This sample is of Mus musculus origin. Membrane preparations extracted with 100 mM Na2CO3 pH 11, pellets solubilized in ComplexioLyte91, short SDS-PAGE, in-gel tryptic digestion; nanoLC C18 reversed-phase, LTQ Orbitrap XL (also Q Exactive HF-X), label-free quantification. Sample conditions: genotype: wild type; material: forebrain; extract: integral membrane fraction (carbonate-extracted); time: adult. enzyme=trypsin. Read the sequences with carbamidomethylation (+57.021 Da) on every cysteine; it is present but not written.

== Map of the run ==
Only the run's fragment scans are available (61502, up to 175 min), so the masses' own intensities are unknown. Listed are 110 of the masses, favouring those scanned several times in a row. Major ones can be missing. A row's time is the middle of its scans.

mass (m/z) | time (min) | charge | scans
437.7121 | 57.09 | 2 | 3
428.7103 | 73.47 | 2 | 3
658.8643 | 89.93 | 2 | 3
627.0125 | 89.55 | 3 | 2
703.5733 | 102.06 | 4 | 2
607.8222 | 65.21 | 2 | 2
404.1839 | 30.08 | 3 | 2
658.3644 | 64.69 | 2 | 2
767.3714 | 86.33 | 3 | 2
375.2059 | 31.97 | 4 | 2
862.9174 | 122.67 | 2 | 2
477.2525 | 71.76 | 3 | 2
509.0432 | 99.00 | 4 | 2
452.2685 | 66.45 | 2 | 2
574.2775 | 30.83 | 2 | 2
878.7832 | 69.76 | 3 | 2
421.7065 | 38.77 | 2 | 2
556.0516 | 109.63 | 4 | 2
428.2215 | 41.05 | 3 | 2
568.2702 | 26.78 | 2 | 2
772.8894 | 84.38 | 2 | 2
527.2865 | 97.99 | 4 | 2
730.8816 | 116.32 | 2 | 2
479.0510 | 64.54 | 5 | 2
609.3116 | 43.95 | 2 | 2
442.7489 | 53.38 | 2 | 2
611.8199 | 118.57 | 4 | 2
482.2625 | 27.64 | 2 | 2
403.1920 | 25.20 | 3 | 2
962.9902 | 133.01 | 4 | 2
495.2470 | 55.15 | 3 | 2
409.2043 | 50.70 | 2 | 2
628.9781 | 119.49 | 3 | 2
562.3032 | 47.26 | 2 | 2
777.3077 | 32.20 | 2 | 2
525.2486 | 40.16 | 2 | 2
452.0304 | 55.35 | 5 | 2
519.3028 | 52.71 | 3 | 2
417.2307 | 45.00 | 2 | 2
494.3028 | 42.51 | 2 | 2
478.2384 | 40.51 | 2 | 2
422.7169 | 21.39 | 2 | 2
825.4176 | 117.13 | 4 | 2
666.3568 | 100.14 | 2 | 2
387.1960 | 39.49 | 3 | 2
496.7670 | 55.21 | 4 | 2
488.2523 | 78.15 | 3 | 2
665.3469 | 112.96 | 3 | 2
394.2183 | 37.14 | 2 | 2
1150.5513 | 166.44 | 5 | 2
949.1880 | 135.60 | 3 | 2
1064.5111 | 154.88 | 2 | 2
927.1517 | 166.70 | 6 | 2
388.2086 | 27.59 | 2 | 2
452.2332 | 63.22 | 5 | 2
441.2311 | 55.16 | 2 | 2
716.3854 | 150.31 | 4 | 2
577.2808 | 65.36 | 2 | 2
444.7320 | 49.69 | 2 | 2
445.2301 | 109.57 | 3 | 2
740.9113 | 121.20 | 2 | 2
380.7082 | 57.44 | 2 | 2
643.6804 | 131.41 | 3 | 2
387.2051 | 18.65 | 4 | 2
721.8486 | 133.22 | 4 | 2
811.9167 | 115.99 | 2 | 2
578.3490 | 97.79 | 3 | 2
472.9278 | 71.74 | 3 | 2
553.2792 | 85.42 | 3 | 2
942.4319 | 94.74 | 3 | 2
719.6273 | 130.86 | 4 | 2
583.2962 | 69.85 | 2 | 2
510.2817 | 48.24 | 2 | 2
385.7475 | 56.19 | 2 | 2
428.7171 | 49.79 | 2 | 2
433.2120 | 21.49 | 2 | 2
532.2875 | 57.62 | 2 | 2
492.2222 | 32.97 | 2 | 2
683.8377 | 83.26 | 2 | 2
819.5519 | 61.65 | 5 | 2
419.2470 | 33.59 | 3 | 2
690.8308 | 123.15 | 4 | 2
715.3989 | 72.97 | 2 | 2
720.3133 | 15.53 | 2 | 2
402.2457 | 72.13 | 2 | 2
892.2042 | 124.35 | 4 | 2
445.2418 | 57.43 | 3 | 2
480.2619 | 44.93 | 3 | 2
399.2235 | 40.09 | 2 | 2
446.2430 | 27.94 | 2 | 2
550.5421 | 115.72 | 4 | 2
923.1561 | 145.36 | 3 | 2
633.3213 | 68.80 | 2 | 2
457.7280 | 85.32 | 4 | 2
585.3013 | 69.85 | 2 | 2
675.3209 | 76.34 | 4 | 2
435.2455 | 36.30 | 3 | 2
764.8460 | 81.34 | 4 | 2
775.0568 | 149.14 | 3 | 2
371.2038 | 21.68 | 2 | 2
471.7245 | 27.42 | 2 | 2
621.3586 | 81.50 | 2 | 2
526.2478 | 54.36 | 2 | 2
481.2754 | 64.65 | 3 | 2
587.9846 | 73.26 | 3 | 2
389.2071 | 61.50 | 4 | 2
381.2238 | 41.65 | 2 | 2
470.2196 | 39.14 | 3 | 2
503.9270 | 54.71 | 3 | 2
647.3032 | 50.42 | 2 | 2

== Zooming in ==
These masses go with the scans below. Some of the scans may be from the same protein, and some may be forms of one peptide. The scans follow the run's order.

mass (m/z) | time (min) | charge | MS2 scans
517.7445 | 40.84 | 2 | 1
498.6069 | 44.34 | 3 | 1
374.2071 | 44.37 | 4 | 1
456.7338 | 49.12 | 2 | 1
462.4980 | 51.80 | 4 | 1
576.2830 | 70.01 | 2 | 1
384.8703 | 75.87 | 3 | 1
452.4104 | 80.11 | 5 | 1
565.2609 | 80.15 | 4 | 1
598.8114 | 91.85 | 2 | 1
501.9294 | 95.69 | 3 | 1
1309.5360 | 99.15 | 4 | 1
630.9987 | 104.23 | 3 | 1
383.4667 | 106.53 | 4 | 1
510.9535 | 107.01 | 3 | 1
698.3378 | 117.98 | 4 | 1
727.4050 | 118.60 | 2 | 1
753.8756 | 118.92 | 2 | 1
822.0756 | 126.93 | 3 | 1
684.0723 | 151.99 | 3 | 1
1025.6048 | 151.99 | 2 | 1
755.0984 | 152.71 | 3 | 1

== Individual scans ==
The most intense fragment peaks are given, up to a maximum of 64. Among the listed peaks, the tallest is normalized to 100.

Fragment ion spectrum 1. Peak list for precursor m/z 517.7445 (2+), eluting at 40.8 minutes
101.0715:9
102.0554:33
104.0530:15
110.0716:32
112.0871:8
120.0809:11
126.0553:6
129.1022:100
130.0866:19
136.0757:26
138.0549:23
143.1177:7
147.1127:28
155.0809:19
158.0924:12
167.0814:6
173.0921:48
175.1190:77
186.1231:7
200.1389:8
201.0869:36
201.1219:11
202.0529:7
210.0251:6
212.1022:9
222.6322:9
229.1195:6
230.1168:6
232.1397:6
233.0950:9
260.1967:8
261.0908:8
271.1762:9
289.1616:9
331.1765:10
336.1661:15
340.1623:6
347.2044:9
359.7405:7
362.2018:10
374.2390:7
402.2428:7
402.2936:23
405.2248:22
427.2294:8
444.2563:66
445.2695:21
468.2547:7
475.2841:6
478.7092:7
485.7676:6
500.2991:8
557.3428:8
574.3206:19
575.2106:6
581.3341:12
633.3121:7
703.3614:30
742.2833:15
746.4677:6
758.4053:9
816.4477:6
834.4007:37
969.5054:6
ID: AEMEEANIK, probability 0.99
What each peak is: {"102.0554": "Imm-E", "104.0530": "Imm-M", "129.1022": "y1-H2O+", "130.0866": "y1-NH3+", "147.1127": "y1+", "173.0921": "a2+", "201.0869": "b2+", "260.1967": "y2+", "374.2390": "y3+", "574.3206": "y5+", "703.3614": "y6+", "834.4007": "y7+"}

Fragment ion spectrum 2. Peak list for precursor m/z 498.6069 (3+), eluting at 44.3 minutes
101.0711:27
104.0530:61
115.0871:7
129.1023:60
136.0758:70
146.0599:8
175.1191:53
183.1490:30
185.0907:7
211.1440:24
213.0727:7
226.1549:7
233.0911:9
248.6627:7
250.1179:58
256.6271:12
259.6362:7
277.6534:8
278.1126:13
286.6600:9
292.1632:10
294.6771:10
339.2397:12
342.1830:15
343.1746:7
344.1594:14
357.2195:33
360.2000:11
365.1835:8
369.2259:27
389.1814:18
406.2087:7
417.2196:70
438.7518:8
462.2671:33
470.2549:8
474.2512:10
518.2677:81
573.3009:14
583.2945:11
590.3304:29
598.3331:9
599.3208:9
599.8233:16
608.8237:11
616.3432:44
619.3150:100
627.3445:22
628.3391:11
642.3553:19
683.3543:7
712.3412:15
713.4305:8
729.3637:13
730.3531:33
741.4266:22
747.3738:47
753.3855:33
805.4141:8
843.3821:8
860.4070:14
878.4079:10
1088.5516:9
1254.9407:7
ID: KREDLVYQSTVR, probability 0.99
What each peak is: {"101.0711": "Imm-Q", "136.0758": "Imm-Y", "175.1191": "y1+", "256.6271": "b4-NH3++", "286.6600": "y5-H2O++", "357.2195": "y3-H2O+", "462.2671": "y4+", "573.3009": "y5-NH3+", "590.3304": "y5+", "642.3553": "b5+", "683.3543": "y11++", "713.4305": "a6+", "741.4266": "b6+", "753.3855": "y6+"}
Probably mixed in: NYKPIMQTTGNAR, 3+, precursor 498.59. Ions: b2+ 278.1126, y3+ 360.2000, b3+ 406.2087, y4+ 417.2196, y5+ 518.2677, b5+ 616.3432, y6+ 619.3150, y7+ 747.3738, y10+ 1088.5516

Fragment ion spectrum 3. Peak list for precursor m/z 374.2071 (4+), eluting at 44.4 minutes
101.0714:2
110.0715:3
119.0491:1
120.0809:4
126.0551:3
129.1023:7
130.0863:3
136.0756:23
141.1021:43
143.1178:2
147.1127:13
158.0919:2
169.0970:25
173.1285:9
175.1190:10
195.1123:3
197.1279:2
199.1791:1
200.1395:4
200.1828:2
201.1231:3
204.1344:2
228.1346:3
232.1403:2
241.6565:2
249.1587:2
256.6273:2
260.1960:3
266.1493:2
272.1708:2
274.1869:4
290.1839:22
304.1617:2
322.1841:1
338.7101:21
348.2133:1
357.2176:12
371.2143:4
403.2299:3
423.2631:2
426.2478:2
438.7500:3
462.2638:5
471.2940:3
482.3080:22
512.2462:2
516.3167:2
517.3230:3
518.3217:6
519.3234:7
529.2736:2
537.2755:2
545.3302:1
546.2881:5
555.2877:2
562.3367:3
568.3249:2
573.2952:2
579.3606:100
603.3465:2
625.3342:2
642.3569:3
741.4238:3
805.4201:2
Same neutral mass as scan 2, in a different charge state and at about the same time. The peaks in common include scan 2's b5+, b6+, y1+ and y4+.
ID: KREDLVYQSTVR, probability 0.99
What each peak is: {"101.0714": "Imm-Q", "136.0756": "Imm-Y", "158.0919": "y1-NH3+", "175.1190": "y1+", "256.6273": "b4-NH3++", "274.1869": "y2+", "371.2143": "b6++", "462.2638": "y4+", "512.2462": "b4-NH3+", "529.2736": "b4+", "573.2952": "y5-NH3+", "625.3342": "b5-NH3+", "642.3569": "b5+", "741.4238": "b6+"}

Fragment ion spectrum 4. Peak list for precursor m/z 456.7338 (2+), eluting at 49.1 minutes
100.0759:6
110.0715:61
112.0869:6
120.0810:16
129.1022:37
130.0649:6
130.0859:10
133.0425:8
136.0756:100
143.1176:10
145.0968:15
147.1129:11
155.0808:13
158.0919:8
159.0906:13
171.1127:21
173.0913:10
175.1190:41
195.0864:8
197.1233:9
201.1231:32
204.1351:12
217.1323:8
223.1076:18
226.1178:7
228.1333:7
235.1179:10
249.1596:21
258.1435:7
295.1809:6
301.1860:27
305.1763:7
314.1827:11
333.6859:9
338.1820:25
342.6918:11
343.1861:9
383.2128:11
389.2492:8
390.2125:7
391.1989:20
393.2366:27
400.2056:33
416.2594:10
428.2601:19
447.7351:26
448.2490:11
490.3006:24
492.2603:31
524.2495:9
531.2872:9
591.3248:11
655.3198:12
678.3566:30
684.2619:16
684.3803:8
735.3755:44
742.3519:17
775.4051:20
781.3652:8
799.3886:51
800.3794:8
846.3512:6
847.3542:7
ID: LGSYGM[+15.9949]IR, probability 0.99
What each peak is: {"112.0869": "Imm-R-NH3", "136.0756": "Imm-Y", "143.1176": "a2+", "158.0919": "y1-NH3+", "171.1127": "b2+", "175.1190": "y1+", "258.1435": "b3+", "428.2601": "y4-CH4SO+", "447.7351": "prec-H2O++", "492.2603": "y4+", "591.3248": "y5-CH4SO+", "655.3198": "y5+", "678.3566": "y6-CH4SO+", "735.3755": "y7-CH4SO+", "742.3519": "y6+", "781.3652": "y7-H2O+", "799.3886": "y7+"}

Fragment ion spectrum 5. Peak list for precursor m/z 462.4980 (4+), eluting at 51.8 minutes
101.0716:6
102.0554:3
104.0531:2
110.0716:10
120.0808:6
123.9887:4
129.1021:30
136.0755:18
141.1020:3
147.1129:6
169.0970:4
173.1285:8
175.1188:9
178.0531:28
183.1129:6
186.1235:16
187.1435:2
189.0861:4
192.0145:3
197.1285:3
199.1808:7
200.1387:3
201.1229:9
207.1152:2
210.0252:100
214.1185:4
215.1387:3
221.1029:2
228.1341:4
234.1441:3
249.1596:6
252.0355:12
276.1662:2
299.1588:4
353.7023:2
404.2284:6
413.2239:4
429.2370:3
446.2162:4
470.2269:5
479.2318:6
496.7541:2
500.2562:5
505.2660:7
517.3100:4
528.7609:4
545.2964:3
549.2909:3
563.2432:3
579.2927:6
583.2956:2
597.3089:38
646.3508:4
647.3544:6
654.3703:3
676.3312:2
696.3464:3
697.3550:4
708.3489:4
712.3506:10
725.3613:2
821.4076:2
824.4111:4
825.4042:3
ID: GKLTNHMINLQPSHTR, probability 0.99
What each peak is: {"101.0716": "Imm-Q", "104.0531": "Imm-M", "110.0716": "Imm-H", "141.1020": "b3-H2O++", "169.0970": "b2-NH3+", "175.1188": "y1+", "186.1235": "b2+", "207.1152": "y3++", "276.1662": "y2+", "299.1588": "y5++", "413.2239": "y3+", "496.7541": "b9-NH3++", "500.2562": "y4+", "505.2660": "b9++", "579.2927": "y5-H2O+", "597.3089": "y5+", "708.3489": "y6-NH3+", "725.3613": "y6+"}

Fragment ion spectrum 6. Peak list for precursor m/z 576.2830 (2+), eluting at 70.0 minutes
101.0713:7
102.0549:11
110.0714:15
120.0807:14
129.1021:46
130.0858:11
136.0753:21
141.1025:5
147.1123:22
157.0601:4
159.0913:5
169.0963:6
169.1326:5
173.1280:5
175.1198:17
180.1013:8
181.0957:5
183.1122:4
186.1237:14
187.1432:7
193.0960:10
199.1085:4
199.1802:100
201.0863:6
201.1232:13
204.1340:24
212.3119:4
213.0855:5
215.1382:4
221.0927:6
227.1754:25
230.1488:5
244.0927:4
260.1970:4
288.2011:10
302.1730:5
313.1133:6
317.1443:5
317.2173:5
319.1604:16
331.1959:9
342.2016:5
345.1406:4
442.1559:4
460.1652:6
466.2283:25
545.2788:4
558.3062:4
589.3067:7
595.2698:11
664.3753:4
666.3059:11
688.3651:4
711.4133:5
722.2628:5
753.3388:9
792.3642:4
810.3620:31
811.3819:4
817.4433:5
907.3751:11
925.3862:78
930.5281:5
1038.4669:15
ID: LLDGSAEFDGK, probability 0.99
What each peak is: {"102.0549": "Imm-E", "120.0807": "Imm-F", "129.1021": "y1-H2O+", "130.0858": "y1-NH3+", "147.1123": "y1+", "186.1237": "y2-H2O+", "199.1802": "a2+", "201.0863": "internal AE", "204.1340": "y2+", "227.1754": "b2+", "319.1604": "y3+", "342.2016": "b3+", "345.1406": "internal GSAE", "466.2283": "y4+", "595.2698": "y5+", "666.3059": "y6+", "753.3388": "y7+", "810.3620": "y8+", "907.3751": "y9-H2O+", "925.3862": "y9+", "1038.4669": "y10+"}

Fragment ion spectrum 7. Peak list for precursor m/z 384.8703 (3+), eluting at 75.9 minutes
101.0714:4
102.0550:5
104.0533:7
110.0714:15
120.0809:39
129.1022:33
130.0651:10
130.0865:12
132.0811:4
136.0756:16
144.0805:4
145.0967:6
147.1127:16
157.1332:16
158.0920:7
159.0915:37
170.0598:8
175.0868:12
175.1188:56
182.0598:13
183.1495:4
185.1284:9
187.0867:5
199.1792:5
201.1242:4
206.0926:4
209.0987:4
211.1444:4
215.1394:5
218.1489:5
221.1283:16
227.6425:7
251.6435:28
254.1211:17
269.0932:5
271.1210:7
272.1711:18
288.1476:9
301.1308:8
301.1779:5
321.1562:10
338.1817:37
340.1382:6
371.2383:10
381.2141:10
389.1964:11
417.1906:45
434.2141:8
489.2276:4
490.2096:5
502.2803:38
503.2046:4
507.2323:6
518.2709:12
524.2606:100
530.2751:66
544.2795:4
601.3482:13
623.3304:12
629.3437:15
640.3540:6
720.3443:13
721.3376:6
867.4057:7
ID: MREIVWYR, probability 0.99
What each peak is: {"102.0550": "Imm-E", "104.0533": "Imm-M", "136.0756": "Imm-Y", "158.0920": "y1-NH3+", "159.0915": "Imm-W", "175.1188": "y1+", "209.0987": "b3++", "254.1211": "y3-NH3++", "271.1210": "b2-NH3+", "288.1476": "b2+", "321.1562": "y2-NH3+", "338.1817": "y2+", "389.1964": "a3+", "417.1906": "b3+", "502.2803": "y7-H2O++", "507.2323": "y3-NH3+", "524.2606": "y3+", "530.2751": "b4+", "601.3482": "a5+", "623.3304": "y4+", "629.3437": "b5+"}

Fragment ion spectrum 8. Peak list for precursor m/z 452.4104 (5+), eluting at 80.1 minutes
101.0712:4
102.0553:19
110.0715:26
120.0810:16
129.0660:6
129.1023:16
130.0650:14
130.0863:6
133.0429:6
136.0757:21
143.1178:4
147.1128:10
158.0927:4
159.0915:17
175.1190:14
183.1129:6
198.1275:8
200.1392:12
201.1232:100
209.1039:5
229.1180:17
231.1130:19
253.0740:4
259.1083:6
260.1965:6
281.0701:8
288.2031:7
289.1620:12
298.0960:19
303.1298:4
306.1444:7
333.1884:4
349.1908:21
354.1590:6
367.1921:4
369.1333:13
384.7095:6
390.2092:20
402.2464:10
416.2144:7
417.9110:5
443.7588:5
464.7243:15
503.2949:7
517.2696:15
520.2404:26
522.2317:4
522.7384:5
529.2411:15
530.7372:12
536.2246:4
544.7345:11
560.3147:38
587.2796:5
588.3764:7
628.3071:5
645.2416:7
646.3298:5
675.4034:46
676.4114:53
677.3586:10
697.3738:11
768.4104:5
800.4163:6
ID: CHAFEKEWIECAHGIGGTR, probability 0.99
What each peak is: {"102.0553": "Imm-E", "110.0715": "Imm-H", "120.0810": "Imm-F", "133.0429": "a1+", "158.0927": "y1-NH3+", "159.0915": "Imm-W", "175.1190": "y1+", "298.0960": "b2+", "333.1884": "y3+", "349.1908": "y7++", "369.1333": "b3+", "384.7095": "y8++", "390.2092": "y4+", "464.7243": "y9++", "503.2949": "y5+", "520.2404": "y10-H2O++", "529.2411": "y10++", "536.2246": "b8-NH3++", "544.7345": "b8++", "560.3147": "y6+", "645.2416": "b5+", "697.3738": "y7+", "768.4104": "y8+"}

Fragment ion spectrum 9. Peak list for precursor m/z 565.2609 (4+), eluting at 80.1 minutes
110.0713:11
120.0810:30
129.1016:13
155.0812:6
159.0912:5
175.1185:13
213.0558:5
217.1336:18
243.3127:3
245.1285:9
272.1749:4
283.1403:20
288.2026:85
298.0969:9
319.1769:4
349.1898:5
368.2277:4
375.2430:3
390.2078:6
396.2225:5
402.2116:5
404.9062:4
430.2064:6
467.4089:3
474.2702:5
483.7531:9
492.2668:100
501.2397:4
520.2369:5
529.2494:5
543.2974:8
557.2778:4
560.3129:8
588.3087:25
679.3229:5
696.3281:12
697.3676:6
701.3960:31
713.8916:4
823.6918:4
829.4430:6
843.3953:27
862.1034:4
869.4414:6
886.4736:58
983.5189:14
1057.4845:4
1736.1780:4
Same neutral mass as scan 8, in a different charge state and at about the same time. Shared peaks include scan 8's b2+, y1+, y4+, y6+, y7+, y7++ and y10++.
ID: CHAFEKEWIECAHGIGGTR, probability 0.90
What each peak is: {"110.0713": "Imm-H", "120.0810": "Imm-F", "159.0912": "Imm-W", "175.1185": "y1+", "298.0969": "b2+", "349.1898": "y7++", "390.2078": "y4+", "520.2369": "y10-H2O++", "529.2494": "y10++", "560.3129": "y6+", "697.3676": "y7+", "1057.4845": "y10+"}
Probably mixed in: FPGQLNADLR, 2+, precursor 565.80. Ions: b2+ 245.1285, y2+ 288.2026, b4+ 430.2064, y5+ 588.3087, y6+ 701.3960, b8+ 843.3953, y8+ 886.4736, y9+ 983.5189

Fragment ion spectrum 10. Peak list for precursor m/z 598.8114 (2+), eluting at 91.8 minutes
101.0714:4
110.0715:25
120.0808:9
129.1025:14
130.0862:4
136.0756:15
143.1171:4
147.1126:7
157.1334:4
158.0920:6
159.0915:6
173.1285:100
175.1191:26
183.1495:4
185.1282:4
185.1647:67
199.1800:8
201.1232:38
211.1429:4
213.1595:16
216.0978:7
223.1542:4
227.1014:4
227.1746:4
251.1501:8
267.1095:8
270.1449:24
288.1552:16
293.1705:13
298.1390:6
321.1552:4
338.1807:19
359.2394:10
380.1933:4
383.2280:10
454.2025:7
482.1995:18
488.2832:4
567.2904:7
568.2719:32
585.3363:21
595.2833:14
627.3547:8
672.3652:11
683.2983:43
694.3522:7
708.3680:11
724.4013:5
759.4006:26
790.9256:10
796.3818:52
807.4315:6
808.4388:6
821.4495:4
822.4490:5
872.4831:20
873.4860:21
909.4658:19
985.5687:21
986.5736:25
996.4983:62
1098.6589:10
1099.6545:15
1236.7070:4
ID: SLSLLDTEYR, probability 0.99
What each peak is: {"136.0756": "Imm-Y", "158.0920": "y1-NH3+", "173.1285": "a2+", "175.1191": "y1+", "199.1800": "internal LL-CO", "201.1232": "b2+", "227.1746": "internal LL", "270.1449": "b3-H2O+", "288.1552": "b3+", "321.1552": "y2-NH3+", "338.1807": "y2+", "383.2280": "b4-H2O+", "568.2719": "y4+", "683.2983": "y5+", "796.3818": "y6+", "909.4658": "y7+", "996.4983": "y8+"}
Probably mixed in: LVSQEHLLLSSPEALR, 3+, precursor 598.00. Ions: b2+ 213.1595, y3+ 359.2394, y4+ 488.2832, y5+ 585.3363, y6+ 672.3652, b6+ 694.3522, y7+ 759.4006, b7+ 807.4315, y8+ 872.4831, y9+ 985.5687

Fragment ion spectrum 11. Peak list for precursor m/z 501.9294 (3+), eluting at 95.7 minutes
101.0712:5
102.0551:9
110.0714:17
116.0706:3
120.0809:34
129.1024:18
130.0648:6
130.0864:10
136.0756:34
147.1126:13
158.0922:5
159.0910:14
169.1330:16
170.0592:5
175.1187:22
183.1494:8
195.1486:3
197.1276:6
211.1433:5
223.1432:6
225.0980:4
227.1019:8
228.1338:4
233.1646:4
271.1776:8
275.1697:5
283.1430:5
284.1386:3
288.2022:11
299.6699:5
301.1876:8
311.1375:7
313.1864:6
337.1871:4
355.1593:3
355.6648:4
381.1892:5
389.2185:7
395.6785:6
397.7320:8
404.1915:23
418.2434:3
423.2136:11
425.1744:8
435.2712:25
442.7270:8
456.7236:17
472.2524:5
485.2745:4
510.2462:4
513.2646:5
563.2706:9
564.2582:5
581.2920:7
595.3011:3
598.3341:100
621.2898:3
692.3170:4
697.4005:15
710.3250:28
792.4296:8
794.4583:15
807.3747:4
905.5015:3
ID: WVHSAEPVYFLR, probability 0.99
What each peak is: {"102.0551": "Imm-E", "110.0714": "Imm-H", "120.0809": "Imm-F", "136.0756": "Imm-Y", "158.0922": "y1-NH3+", "159.0910": "Imm-W", "169.1330": "internal PV-CO", "175.1187": "y1+", "197.1276": "internal PV", "225.0980": "internal HS", "227.1019": "internal EP", "271.1776": "y2-NH3+", "283.1430": "internal YF-CO", "288.2022": "y2+", "299.6699": "y4++", "311.1375": "internal YF", "355.6648": "b6++", "389.2185": "y6-NH3++", "397.7320": "y6++", "404.1915": "b7++", "418.2434": "y3-NH3+", "423.2136": "b3+", "425.1744": "internal HSAE", "435.2712": "y3+", "510.2462": "b4+", "563.2706": "b5-H2O+", "598.3341": "y4+", "692.3170": "b6-H2O+", "697.4005": "y5+", "710.3250": "b6+", "794.4583": "y6+", "807.3747": "b7+"}

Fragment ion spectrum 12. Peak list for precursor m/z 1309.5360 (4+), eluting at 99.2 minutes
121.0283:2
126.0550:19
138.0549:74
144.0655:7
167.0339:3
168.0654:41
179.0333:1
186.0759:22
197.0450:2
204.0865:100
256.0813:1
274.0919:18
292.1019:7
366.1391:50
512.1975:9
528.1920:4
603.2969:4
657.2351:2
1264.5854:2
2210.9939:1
ID: not identified

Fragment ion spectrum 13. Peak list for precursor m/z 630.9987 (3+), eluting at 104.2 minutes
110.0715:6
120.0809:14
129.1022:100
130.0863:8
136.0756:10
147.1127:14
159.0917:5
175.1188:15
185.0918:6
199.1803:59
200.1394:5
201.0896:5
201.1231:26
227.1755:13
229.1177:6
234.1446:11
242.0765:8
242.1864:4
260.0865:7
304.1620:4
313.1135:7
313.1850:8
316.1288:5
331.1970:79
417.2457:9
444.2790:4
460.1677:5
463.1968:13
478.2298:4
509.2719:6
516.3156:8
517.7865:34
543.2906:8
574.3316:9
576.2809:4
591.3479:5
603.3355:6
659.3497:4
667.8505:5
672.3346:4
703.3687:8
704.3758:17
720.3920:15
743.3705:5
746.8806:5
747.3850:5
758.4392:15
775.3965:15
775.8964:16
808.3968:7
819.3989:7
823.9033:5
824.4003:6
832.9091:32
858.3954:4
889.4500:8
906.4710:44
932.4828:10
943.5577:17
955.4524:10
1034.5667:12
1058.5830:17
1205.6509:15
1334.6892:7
Against scan 6, this peptide measures about 739.42 Da heavier. The peaks in common include that scan's b2+. Shifted by that mass: scan 6's y2+ to 943.5577 (y8+ here), y3+ to 1058.5830 (y9+ here), y4+ to 1205.6509 (y10+ here), y5+ to 1334.6892 (y11+ here).
ID: LLDGSAEFDGKELVLER, probability 0.99
What each peak is: {"120.0809": "Imm-F", "175.1188": "y1+", "199.1803": "a2+", "227.1755": "b2+", "242.0765": "internal DGS-H2O", "260.0865": "internal DGS", "304.1620": "y2+", "417.2457": "y3+", "516.3156": "y4+", "603.3355": "y10++", "667.8505": "y11++", "703.3687": "y12++", "746.8806": "y13++", "747.3850": "y13++ 13C", "758.4392": "y6+", "775.3965": "y14++", "775.8964": "y14++ 13C", "823.9033": "y15-H2O++", "824.4003": "y15-NH3++", "832.9091": "y15++", "889.4500": "y16++", "943.5577": "y8+", "1058.5830": "y9+", "1205.6509": "y10+", "1334.6892": "y11+"}
Probably mixed in: DIKWEFIPSK, 2+, precursor 631.84. Ions: y1+ 147.1127, b2+ 229.1177, y2+ 234.1446, y3+ 331.1970, y4+ 444.2790, b4+ 543.2906, y5+ 591.3479, b5+ 672.3346, y6+ 720.3920, b6+ 819.3989, y7+ 906.4710, b7+ 932.4828, y8+ 1034.5667

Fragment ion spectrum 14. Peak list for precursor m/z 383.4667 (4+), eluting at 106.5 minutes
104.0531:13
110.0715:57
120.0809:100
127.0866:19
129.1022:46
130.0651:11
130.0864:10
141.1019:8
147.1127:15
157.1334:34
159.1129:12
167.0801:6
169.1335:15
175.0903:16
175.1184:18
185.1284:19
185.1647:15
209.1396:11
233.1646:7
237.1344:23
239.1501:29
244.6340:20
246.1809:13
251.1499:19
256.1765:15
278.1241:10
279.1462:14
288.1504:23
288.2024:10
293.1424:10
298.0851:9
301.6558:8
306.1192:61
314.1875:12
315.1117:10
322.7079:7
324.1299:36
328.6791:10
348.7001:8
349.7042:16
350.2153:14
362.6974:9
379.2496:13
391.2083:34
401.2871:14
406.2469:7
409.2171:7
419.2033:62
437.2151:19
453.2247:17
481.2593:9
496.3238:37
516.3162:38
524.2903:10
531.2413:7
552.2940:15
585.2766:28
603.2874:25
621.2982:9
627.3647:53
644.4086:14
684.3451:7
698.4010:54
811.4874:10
ID: EGHLPSVLAMIHVK, probability 0.99
What each peak is: {"104.0531": "Imm-M", "110.0715": "Imm-H", "129.1022": "y1-H2O+", "130.0864": "y1-NH3+", "147.1127": "y1+", "246.1809": "y2+", "306.1192": "b3-H2O+", "314.1875": "y5++", "324.1299": "b3+", "349.7042": "y6++", "350.2153": "internal IHV", "406.2469": "y7++", "409.2171": "a4+", "419.2033": "b4-H2O+", "437.2151": "b4+", "453.2247": "internal AMIH", "481.2593": "internal MIHV", "496.3238": "y4+", "603.2874": "b6-H2O+", "621.2982": "b6+", "627.3647": "y5+", "698.4010": "y6+", "811.4874": "y7+"}

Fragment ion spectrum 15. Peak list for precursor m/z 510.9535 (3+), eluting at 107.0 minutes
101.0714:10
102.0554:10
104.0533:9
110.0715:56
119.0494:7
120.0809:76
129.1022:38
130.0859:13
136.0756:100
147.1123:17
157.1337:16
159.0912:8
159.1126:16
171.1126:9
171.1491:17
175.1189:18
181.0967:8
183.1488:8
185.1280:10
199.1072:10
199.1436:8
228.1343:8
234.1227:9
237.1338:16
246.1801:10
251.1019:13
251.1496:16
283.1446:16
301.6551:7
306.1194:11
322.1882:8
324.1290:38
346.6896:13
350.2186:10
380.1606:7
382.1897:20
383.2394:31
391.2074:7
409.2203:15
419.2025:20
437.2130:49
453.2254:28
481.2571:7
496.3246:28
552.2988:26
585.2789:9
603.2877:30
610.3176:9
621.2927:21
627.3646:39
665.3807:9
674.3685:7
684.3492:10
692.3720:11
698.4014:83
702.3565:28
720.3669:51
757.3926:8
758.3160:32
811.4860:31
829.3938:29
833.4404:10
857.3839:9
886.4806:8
Same neutral mass as scan 14, in a different charge state and at about the same time. Recurring here: scan 14's b4+, b6+, y1+, y2+, y4+, y5+, y6+ and y7+.
ID: EGHLPSVLAMIHVK, probability 0.99
What each peak is: {"102.0554": "a1+", "104.0533": "Imm-M", "110.0715": "Imm-H", "129.1022": "y1-H2O+", "130.0859": "y1-NH3+", "147.1123": "y1+", "157.1337": "internal LA-CO", "185.1280": "internal LA", "237.1338": "internal HV", "246.1801": "y2+", "251.1496": "internal HL", "306.1194": "b3-H2O+", "324.1290": "b3+", "350.2186": "internal IHV", "382.1897": "internal MIH", "383.2394": "y3+", "409.2203": "a4+", "419.2025": "b4-H2O+", "437.2130": "b4+", "453.2254": "internal AMIH", "481.2571": "internal MIHV", "496.3246": "y4+", "603.2877": "b6-H2O+", "621.2927": "b6+", "627.3646": "y5+", "692.3720": "a7+", "698.4014": "y6+", "702.3565": "b7-H2O+", "720.3669": "b7+", "811.4860": "y7+", "833.4404": "b8+", "886.4806": "b9-H2O+"}

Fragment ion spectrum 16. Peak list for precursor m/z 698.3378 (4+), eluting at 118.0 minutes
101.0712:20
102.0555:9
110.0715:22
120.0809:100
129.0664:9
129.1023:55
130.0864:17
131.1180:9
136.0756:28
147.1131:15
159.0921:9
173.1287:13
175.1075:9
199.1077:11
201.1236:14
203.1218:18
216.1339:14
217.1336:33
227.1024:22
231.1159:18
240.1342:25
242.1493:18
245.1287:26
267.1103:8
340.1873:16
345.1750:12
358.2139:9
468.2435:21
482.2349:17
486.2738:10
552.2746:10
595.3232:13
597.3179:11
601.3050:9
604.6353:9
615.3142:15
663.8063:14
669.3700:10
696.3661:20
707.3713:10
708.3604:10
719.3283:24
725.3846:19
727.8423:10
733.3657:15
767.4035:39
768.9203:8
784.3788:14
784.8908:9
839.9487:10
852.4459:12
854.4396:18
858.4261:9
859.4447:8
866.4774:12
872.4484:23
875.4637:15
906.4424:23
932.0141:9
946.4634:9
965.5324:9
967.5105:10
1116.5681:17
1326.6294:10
ID: no confident match

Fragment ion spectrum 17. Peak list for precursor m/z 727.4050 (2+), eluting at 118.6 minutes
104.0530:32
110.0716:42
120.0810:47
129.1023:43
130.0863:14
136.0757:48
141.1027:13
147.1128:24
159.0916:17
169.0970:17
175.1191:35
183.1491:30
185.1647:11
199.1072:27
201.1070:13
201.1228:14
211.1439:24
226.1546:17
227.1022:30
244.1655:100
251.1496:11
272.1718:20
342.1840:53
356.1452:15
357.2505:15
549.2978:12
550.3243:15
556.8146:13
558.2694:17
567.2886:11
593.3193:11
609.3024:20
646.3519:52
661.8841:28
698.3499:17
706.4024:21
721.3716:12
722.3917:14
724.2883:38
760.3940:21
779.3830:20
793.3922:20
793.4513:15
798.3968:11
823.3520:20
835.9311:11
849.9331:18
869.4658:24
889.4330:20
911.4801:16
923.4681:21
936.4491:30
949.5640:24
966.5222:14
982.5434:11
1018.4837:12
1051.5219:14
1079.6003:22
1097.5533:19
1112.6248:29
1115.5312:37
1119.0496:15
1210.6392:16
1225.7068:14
ID: MPLYGVHLWLPK, probability 0.99
What each peak is: {"104.0530": "Imm-M", "110.0716": "Imm-H", "129.1023": "y1-H2O+", "130.0863": "y1-NH3+", "136.0757": "Imm-Y", "147.1128": "y1+", "159.0916": "Imm-W", "201.1070": "a2+", "226.1546": "y2-H2O+", "244.1655": "y2+", "342.1840": "b3+", "357.2505": "y3+", "556.8146": "y9++", "661.8841": "y11++", "798.3968": "b7+", "911.4801": "b8+", "949.5640": "y8+", "1097.5533": "b9+", "1112.6248": "y9+", "1210.6392": "b10+", "1225.7068": "y10+"}

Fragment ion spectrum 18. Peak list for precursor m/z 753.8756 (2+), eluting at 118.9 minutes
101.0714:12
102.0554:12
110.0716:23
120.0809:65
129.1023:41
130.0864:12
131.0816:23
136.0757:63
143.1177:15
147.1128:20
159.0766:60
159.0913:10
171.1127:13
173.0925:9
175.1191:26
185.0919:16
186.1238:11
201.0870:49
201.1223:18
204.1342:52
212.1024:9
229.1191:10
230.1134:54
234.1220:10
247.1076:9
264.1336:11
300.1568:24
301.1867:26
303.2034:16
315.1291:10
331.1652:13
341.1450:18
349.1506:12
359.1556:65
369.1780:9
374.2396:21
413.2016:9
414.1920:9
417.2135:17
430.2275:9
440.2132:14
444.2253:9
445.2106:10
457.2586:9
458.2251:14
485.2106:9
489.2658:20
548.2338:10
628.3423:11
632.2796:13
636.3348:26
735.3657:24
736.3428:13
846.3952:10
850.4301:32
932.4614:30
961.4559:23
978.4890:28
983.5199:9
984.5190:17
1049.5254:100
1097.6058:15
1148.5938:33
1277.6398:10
ID: SAAEVAQDVFDAVGK, probability 0.99
What each peak is: {"101.0714": "Imm-Q", "102.0554": "Imm-E", "120.0809": "Imm-F", "129.1023": "y1-H2O+", "130.0864": "y1-NH3+", "131.0816": "a2+", "143.1177": "internal VA-CO", "147.1128": "y1+", "159.0766": "b2+", "171.1127": "internal VA", "173.0925": "internal AE-CO", "186.1238": "y2-H2O+", "201.0870": "internal AE", "201.1223": "internal EV-CO", "204.1342": "y2+", "212.1024": "b3-H2O+", "229.1191": "internal EV", "230.1134": "b3+", "300.1568": "internal AEV", "303.2034": "y3+", "315.1291": "internal AQD", "341.1450": "b4-H2O+", "359.1556": "b4+", "374.2396": "y4+", "430.2275": "a5+", "440.2132": "b5-H2O+", "458.2251": "b5+", "489.2658": "y5+", "636.3348": "y6+", "850.4301": "y8+", "961.4559": "y9-NH3+", "978.4890": "y9+", "1049.5254": "y10+", "1148.5938": "y11+", "1277.6398": "y12+"}

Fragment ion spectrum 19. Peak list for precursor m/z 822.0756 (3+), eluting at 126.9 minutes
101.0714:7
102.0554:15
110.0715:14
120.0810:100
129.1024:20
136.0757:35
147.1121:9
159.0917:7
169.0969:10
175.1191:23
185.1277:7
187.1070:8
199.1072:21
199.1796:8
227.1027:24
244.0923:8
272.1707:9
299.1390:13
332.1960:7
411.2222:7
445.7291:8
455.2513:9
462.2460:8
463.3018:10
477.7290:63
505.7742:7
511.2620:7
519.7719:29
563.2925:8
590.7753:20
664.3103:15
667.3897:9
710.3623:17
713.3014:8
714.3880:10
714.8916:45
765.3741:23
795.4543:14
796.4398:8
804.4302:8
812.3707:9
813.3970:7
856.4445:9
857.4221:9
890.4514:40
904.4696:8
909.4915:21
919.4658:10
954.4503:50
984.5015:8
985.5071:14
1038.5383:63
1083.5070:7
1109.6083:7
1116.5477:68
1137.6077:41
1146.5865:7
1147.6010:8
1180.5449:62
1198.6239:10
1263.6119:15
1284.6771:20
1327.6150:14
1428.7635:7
ID: ILVHGFQNEVFPEPM[+15.9949]FTWTR, probability 0.99
What each peak is: {"101.0714": "Imm-Q", "102.0554": "Imm-E", "110.0715": "Imm-H", "120.0810": "Imm-F", "159.0917": "Imm-W", "175.1191": "y1+", "199.1072": "internal PE-CO", "199.1796": "a2+", "227.1027": "internal PE", "244.0923": "internal NE", "445.7291": "y7-CH4SO++", "455.2513": "b8++", "462.2460": "y3+", "463.3018": "b4+", "477.7290": "y7++", "511.2620": "b9-NH3++", "519.7719": "b9++", "563.2925": "y4+", "590.7753": "y9++", "664.3103": "y10++", "667.3897": "b6+", "710.3623": "y5+", "795.4543": "b7+", "890.4514": "y7-CH4SO+", "909.4915": "b8+", "954.4503": "y7+", "1038.5383": "b9+", "1109.6083": "a10+", "1116.5477": "y9-CH4SO+", "1137.6077": "b10+", "1180.5449": "y9+", "1263.6119": "y10-CH4SO+", "1284.6771": "b11+", "1327.6150": "y10+"}

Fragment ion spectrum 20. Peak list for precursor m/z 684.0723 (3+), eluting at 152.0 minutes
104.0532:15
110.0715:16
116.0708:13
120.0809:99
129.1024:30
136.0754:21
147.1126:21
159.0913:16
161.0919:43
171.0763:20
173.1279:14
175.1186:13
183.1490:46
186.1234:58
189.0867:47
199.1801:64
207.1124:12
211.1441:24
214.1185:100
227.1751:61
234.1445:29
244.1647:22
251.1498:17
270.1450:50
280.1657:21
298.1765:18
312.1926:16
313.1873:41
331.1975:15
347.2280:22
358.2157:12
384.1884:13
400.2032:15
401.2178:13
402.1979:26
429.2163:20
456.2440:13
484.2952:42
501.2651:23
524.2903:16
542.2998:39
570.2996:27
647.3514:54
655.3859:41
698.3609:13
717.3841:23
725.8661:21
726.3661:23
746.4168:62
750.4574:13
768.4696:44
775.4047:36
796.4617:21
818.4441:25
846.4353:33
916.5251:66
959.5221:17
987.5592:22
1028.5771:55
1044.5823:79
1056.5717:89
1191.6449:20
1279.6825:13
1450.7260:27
ID: IILPSLMLLPLT[+27.9949]WLSSPK, probability 0.75; else IILPSLMLLPLTWLS[+27.9949]SPK, probability 0.10
The peaks do not settle the modification site.
What each peak is (first sequence): {"104.0532": "Imm-M", "129.1024": "y1-H2O+", "147.1126": "y1+", "159.0913": "Imm-W", "199.1801": "a2+", "227.1751": "b2+", "244.1647": "y2+", "280.1657": "internal LPS-H2O", "298.1765": "internal LPS", "313.1873": "y3-H2O+", "331.1975": "y3+", "358.2157": "internal LML", "429.2163": "internal LT[+27.9949]W", "542.2998": "internal LT[+27.9949]WL", "655.3859": "internal PSLMLL", "750.4574": "b7-H2O+", "768.4696": "b7+", "846.4353": "y7+", "959.5221": "y8+", "1056.5717": "y9+"}

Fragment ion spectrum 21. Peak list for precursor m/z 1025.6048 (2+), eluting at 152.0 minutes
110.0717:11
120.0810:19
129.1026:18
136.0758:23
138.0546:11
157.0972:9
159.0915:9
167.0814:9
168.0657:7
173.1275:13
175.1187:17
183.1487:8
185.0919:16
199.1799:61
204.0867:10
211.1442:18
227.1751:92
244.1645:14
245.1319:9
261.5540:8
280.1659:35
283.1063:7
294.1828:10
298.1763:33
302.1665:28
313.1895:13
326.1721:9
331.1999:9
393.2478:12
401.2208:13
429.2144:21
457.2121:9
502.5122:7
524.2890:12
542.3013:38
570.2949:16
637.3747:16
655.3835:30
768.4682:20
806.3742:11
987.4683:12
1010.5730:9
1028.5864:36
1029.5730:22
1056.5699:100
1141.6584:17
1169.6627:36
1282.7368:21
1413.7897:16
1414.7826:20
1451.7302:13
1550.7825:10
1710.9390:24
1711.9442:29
ID: IILPSLMLLPLTWLS[+27.9949]SPK, probability 0.25; else IILPSLMLLPLT[+27.9949]WLSSPK, probability 0.10
The peaks do not settle the modification site.
What each peak is (first sequence): {"129.1026": "y1-H2O+", "159.0915": "Imm-W", "199.1799": "a2+", "227.1751": "b2+", "244.1645": "y2+", "280.1659": "internal LPS-H2O", "298.1763": "internal LPS", "313.1895": "y3-H2O+", "331.1999": "y3+", "401.2208": "internal LTW", "429.2144": "internal PSLM", "542.3013": "internal PSLML", "655.3835": "internal PSLMLL", "768.4682": "b7+", "1056.5699": "y9+", "1169.6627": "y10+", "1282.7368": "y11+", "1413.7897": "y12+", "1414.7826": "y12+ 13C", "1710.9390": "y15+", "1711.9442": "y15+ 13C"}

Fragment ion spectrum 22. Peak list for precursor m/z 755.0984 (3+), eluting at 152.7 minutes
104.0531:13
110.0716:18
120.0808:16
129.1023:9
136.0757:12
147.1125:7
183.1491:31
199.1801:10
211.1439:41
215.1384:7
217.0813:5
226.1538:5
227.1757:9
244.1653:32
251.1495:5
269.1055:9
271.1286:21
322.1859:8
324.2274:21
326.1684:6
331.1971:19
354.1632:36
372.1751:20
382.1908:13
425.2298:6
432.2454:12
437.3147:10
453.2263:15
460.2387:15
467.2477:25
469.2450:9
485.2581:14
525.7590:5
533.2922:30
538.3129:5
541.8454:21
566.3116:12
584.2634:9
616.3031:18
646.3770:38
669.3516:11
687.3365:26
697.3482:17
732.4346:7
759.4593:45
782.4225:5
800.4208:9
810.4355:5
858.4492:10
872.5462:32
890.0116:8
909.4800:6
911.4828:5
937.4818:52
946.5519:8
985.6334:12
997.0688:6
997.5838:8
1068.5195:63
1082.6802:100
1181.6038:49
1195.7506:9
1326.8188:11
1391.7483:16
ID: [+27.9949]-ELTLMALHMIPLILLTTSPK, probability 0.90
What each peak is: {"104.0531": "Imm-M", "110.0716": "Imm-H", "129.1023": "y1-H2O+", "147.1125": "y1+", "183.1491": "internal IP-CO", "199.1801": "internal LI-CO", "211.1439": "internal IP", "215.1384": "internal LT", "226.1538": "y2-H2O+", "227.1757": "internal LI", "244.1653": "y2+", "251.1495": "internal LH", "269.1055": "internal HM", "271.1286": "b2+", "322.1859": "internal ALH", "324.2274": "internal IPL", "331.1971": "y3+", "354.1632": "b3-H2O+", "372.1751": "b3+", "382.1908": "internal LHM", "432.2454": "y4+", "437.3147": "internal IPLI", "453.2263": "internal MALH", "460.2387": "b8-H2O++", "467.2477": "b4-H2O+", "469.2450": "b8++", "485.2581": "b4+", "525.7590": "b9-H2O++", "533.2922": "y5+", "541.8454": "y10++", "616.3031": "b5+", "646.3770": "y6+", "687.3365": "b6+", "732.4346": "y13++", "759.4593": "y7+", "800.4208": "b7+", "872.5462": "y8+", "890.0116": "y16++", "909.4800": "a8+", "937.4818": "b8+", "946.5519": "y17++", "985.6334": "y9+", "997.0688": "y18++", "1068.5195": "b9+", "1082.6802": "y10+", "1181.6038": "b10+", "1195.7506": "y11+", "1326.8188": "y12+", "1391.7483": "b12+"}

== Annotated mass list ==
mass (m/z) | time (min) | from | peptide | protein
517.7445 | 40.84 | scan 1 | AEMEEANIK | Dhrs7b
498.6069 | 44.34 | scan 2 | KREDLVYQSTVR | Igsf21
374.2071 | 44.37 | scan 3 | KREDLVYQSTVR | Igsf21
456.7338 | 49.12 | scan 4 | LGSYGM[+15.9949]IR | Mtnd4
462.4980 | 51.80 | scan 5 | GKLTNHMINLQPSHTR | Mtnd4
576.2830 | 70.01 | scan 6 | LLDGSAEFDGK | Igsf21
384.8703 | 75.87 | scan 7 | MREIVWYR | Igsf21
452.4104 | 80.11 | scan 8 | CHAFEKEWIECAHGIGGTR | Ndufs5
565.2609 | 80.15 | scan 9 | CHAFEKEWIECAHGIGGTR | Ndufs5
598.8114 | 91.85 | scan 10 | SLSLLDTEYR | Igsf21
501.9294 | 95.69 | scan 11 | WVHSAEPVYFLR | Igsf21
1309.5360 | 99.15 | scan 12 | unlabelled | -
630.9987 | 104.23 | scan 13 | LLDGSAEFDGKELVLER | Igsf21
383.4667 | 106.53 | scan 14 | EGHLPSVLAMIHVK | Slc7a8
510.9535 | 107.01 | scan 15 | EGHLPSVLAMIHVK | Slc7a8
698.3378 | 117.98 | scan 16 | unlabelled | -
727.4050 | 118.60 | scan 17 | MPLYGVHLWLPK | Mtnd4
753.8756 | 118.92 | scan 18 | SAAEVAQDVFDAVGK | Dhrs7b
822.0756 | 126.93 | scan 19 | ILVHGFQNEVFPEPM[+15.9949]FTWTR | Igsf21
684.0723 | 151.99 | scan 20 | IILPSLMLLPLT[+27.9949]WLSSPK (site uncertain) | Mtnd4
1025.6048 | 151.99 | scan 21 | IILPSLMLLPLTWLS[+27.9949]SPK (only a guess) | Mtnd4, if the peptide is right
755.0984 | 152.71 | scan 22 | [+27.9949]-ELTLMALHMIPLILLTTSPK | Mtnd4

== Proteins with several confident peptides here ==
- Scans 1 and 18: 2 peptides of Dehydrogenase/reductase SDR family member 7B (Dhrs7b, Q99J47). These scans cover residues 221-229 and 266-280 of its 323 residues.
- Scans 2, 3, 6, 7, 10, 11, 13 and 19: 7 peptides of Immunoglobulin superfamily member 21 (Igsf21, Q7TNR6). These scans cover residues 54-61, 91-102, 228-237, 277-288, 361-380 and 385-401 of its 468 residues.
- Scans 4, 5, 17, 20 and 22: 5 peptides of NADH-ubiquinone oxidoreductase chain 4 (Mtnd4, P03911). These scans cover residues 4-21, 207-218, 238-245 and 417-452 of its 459 residues. Scan 21 may belong here too.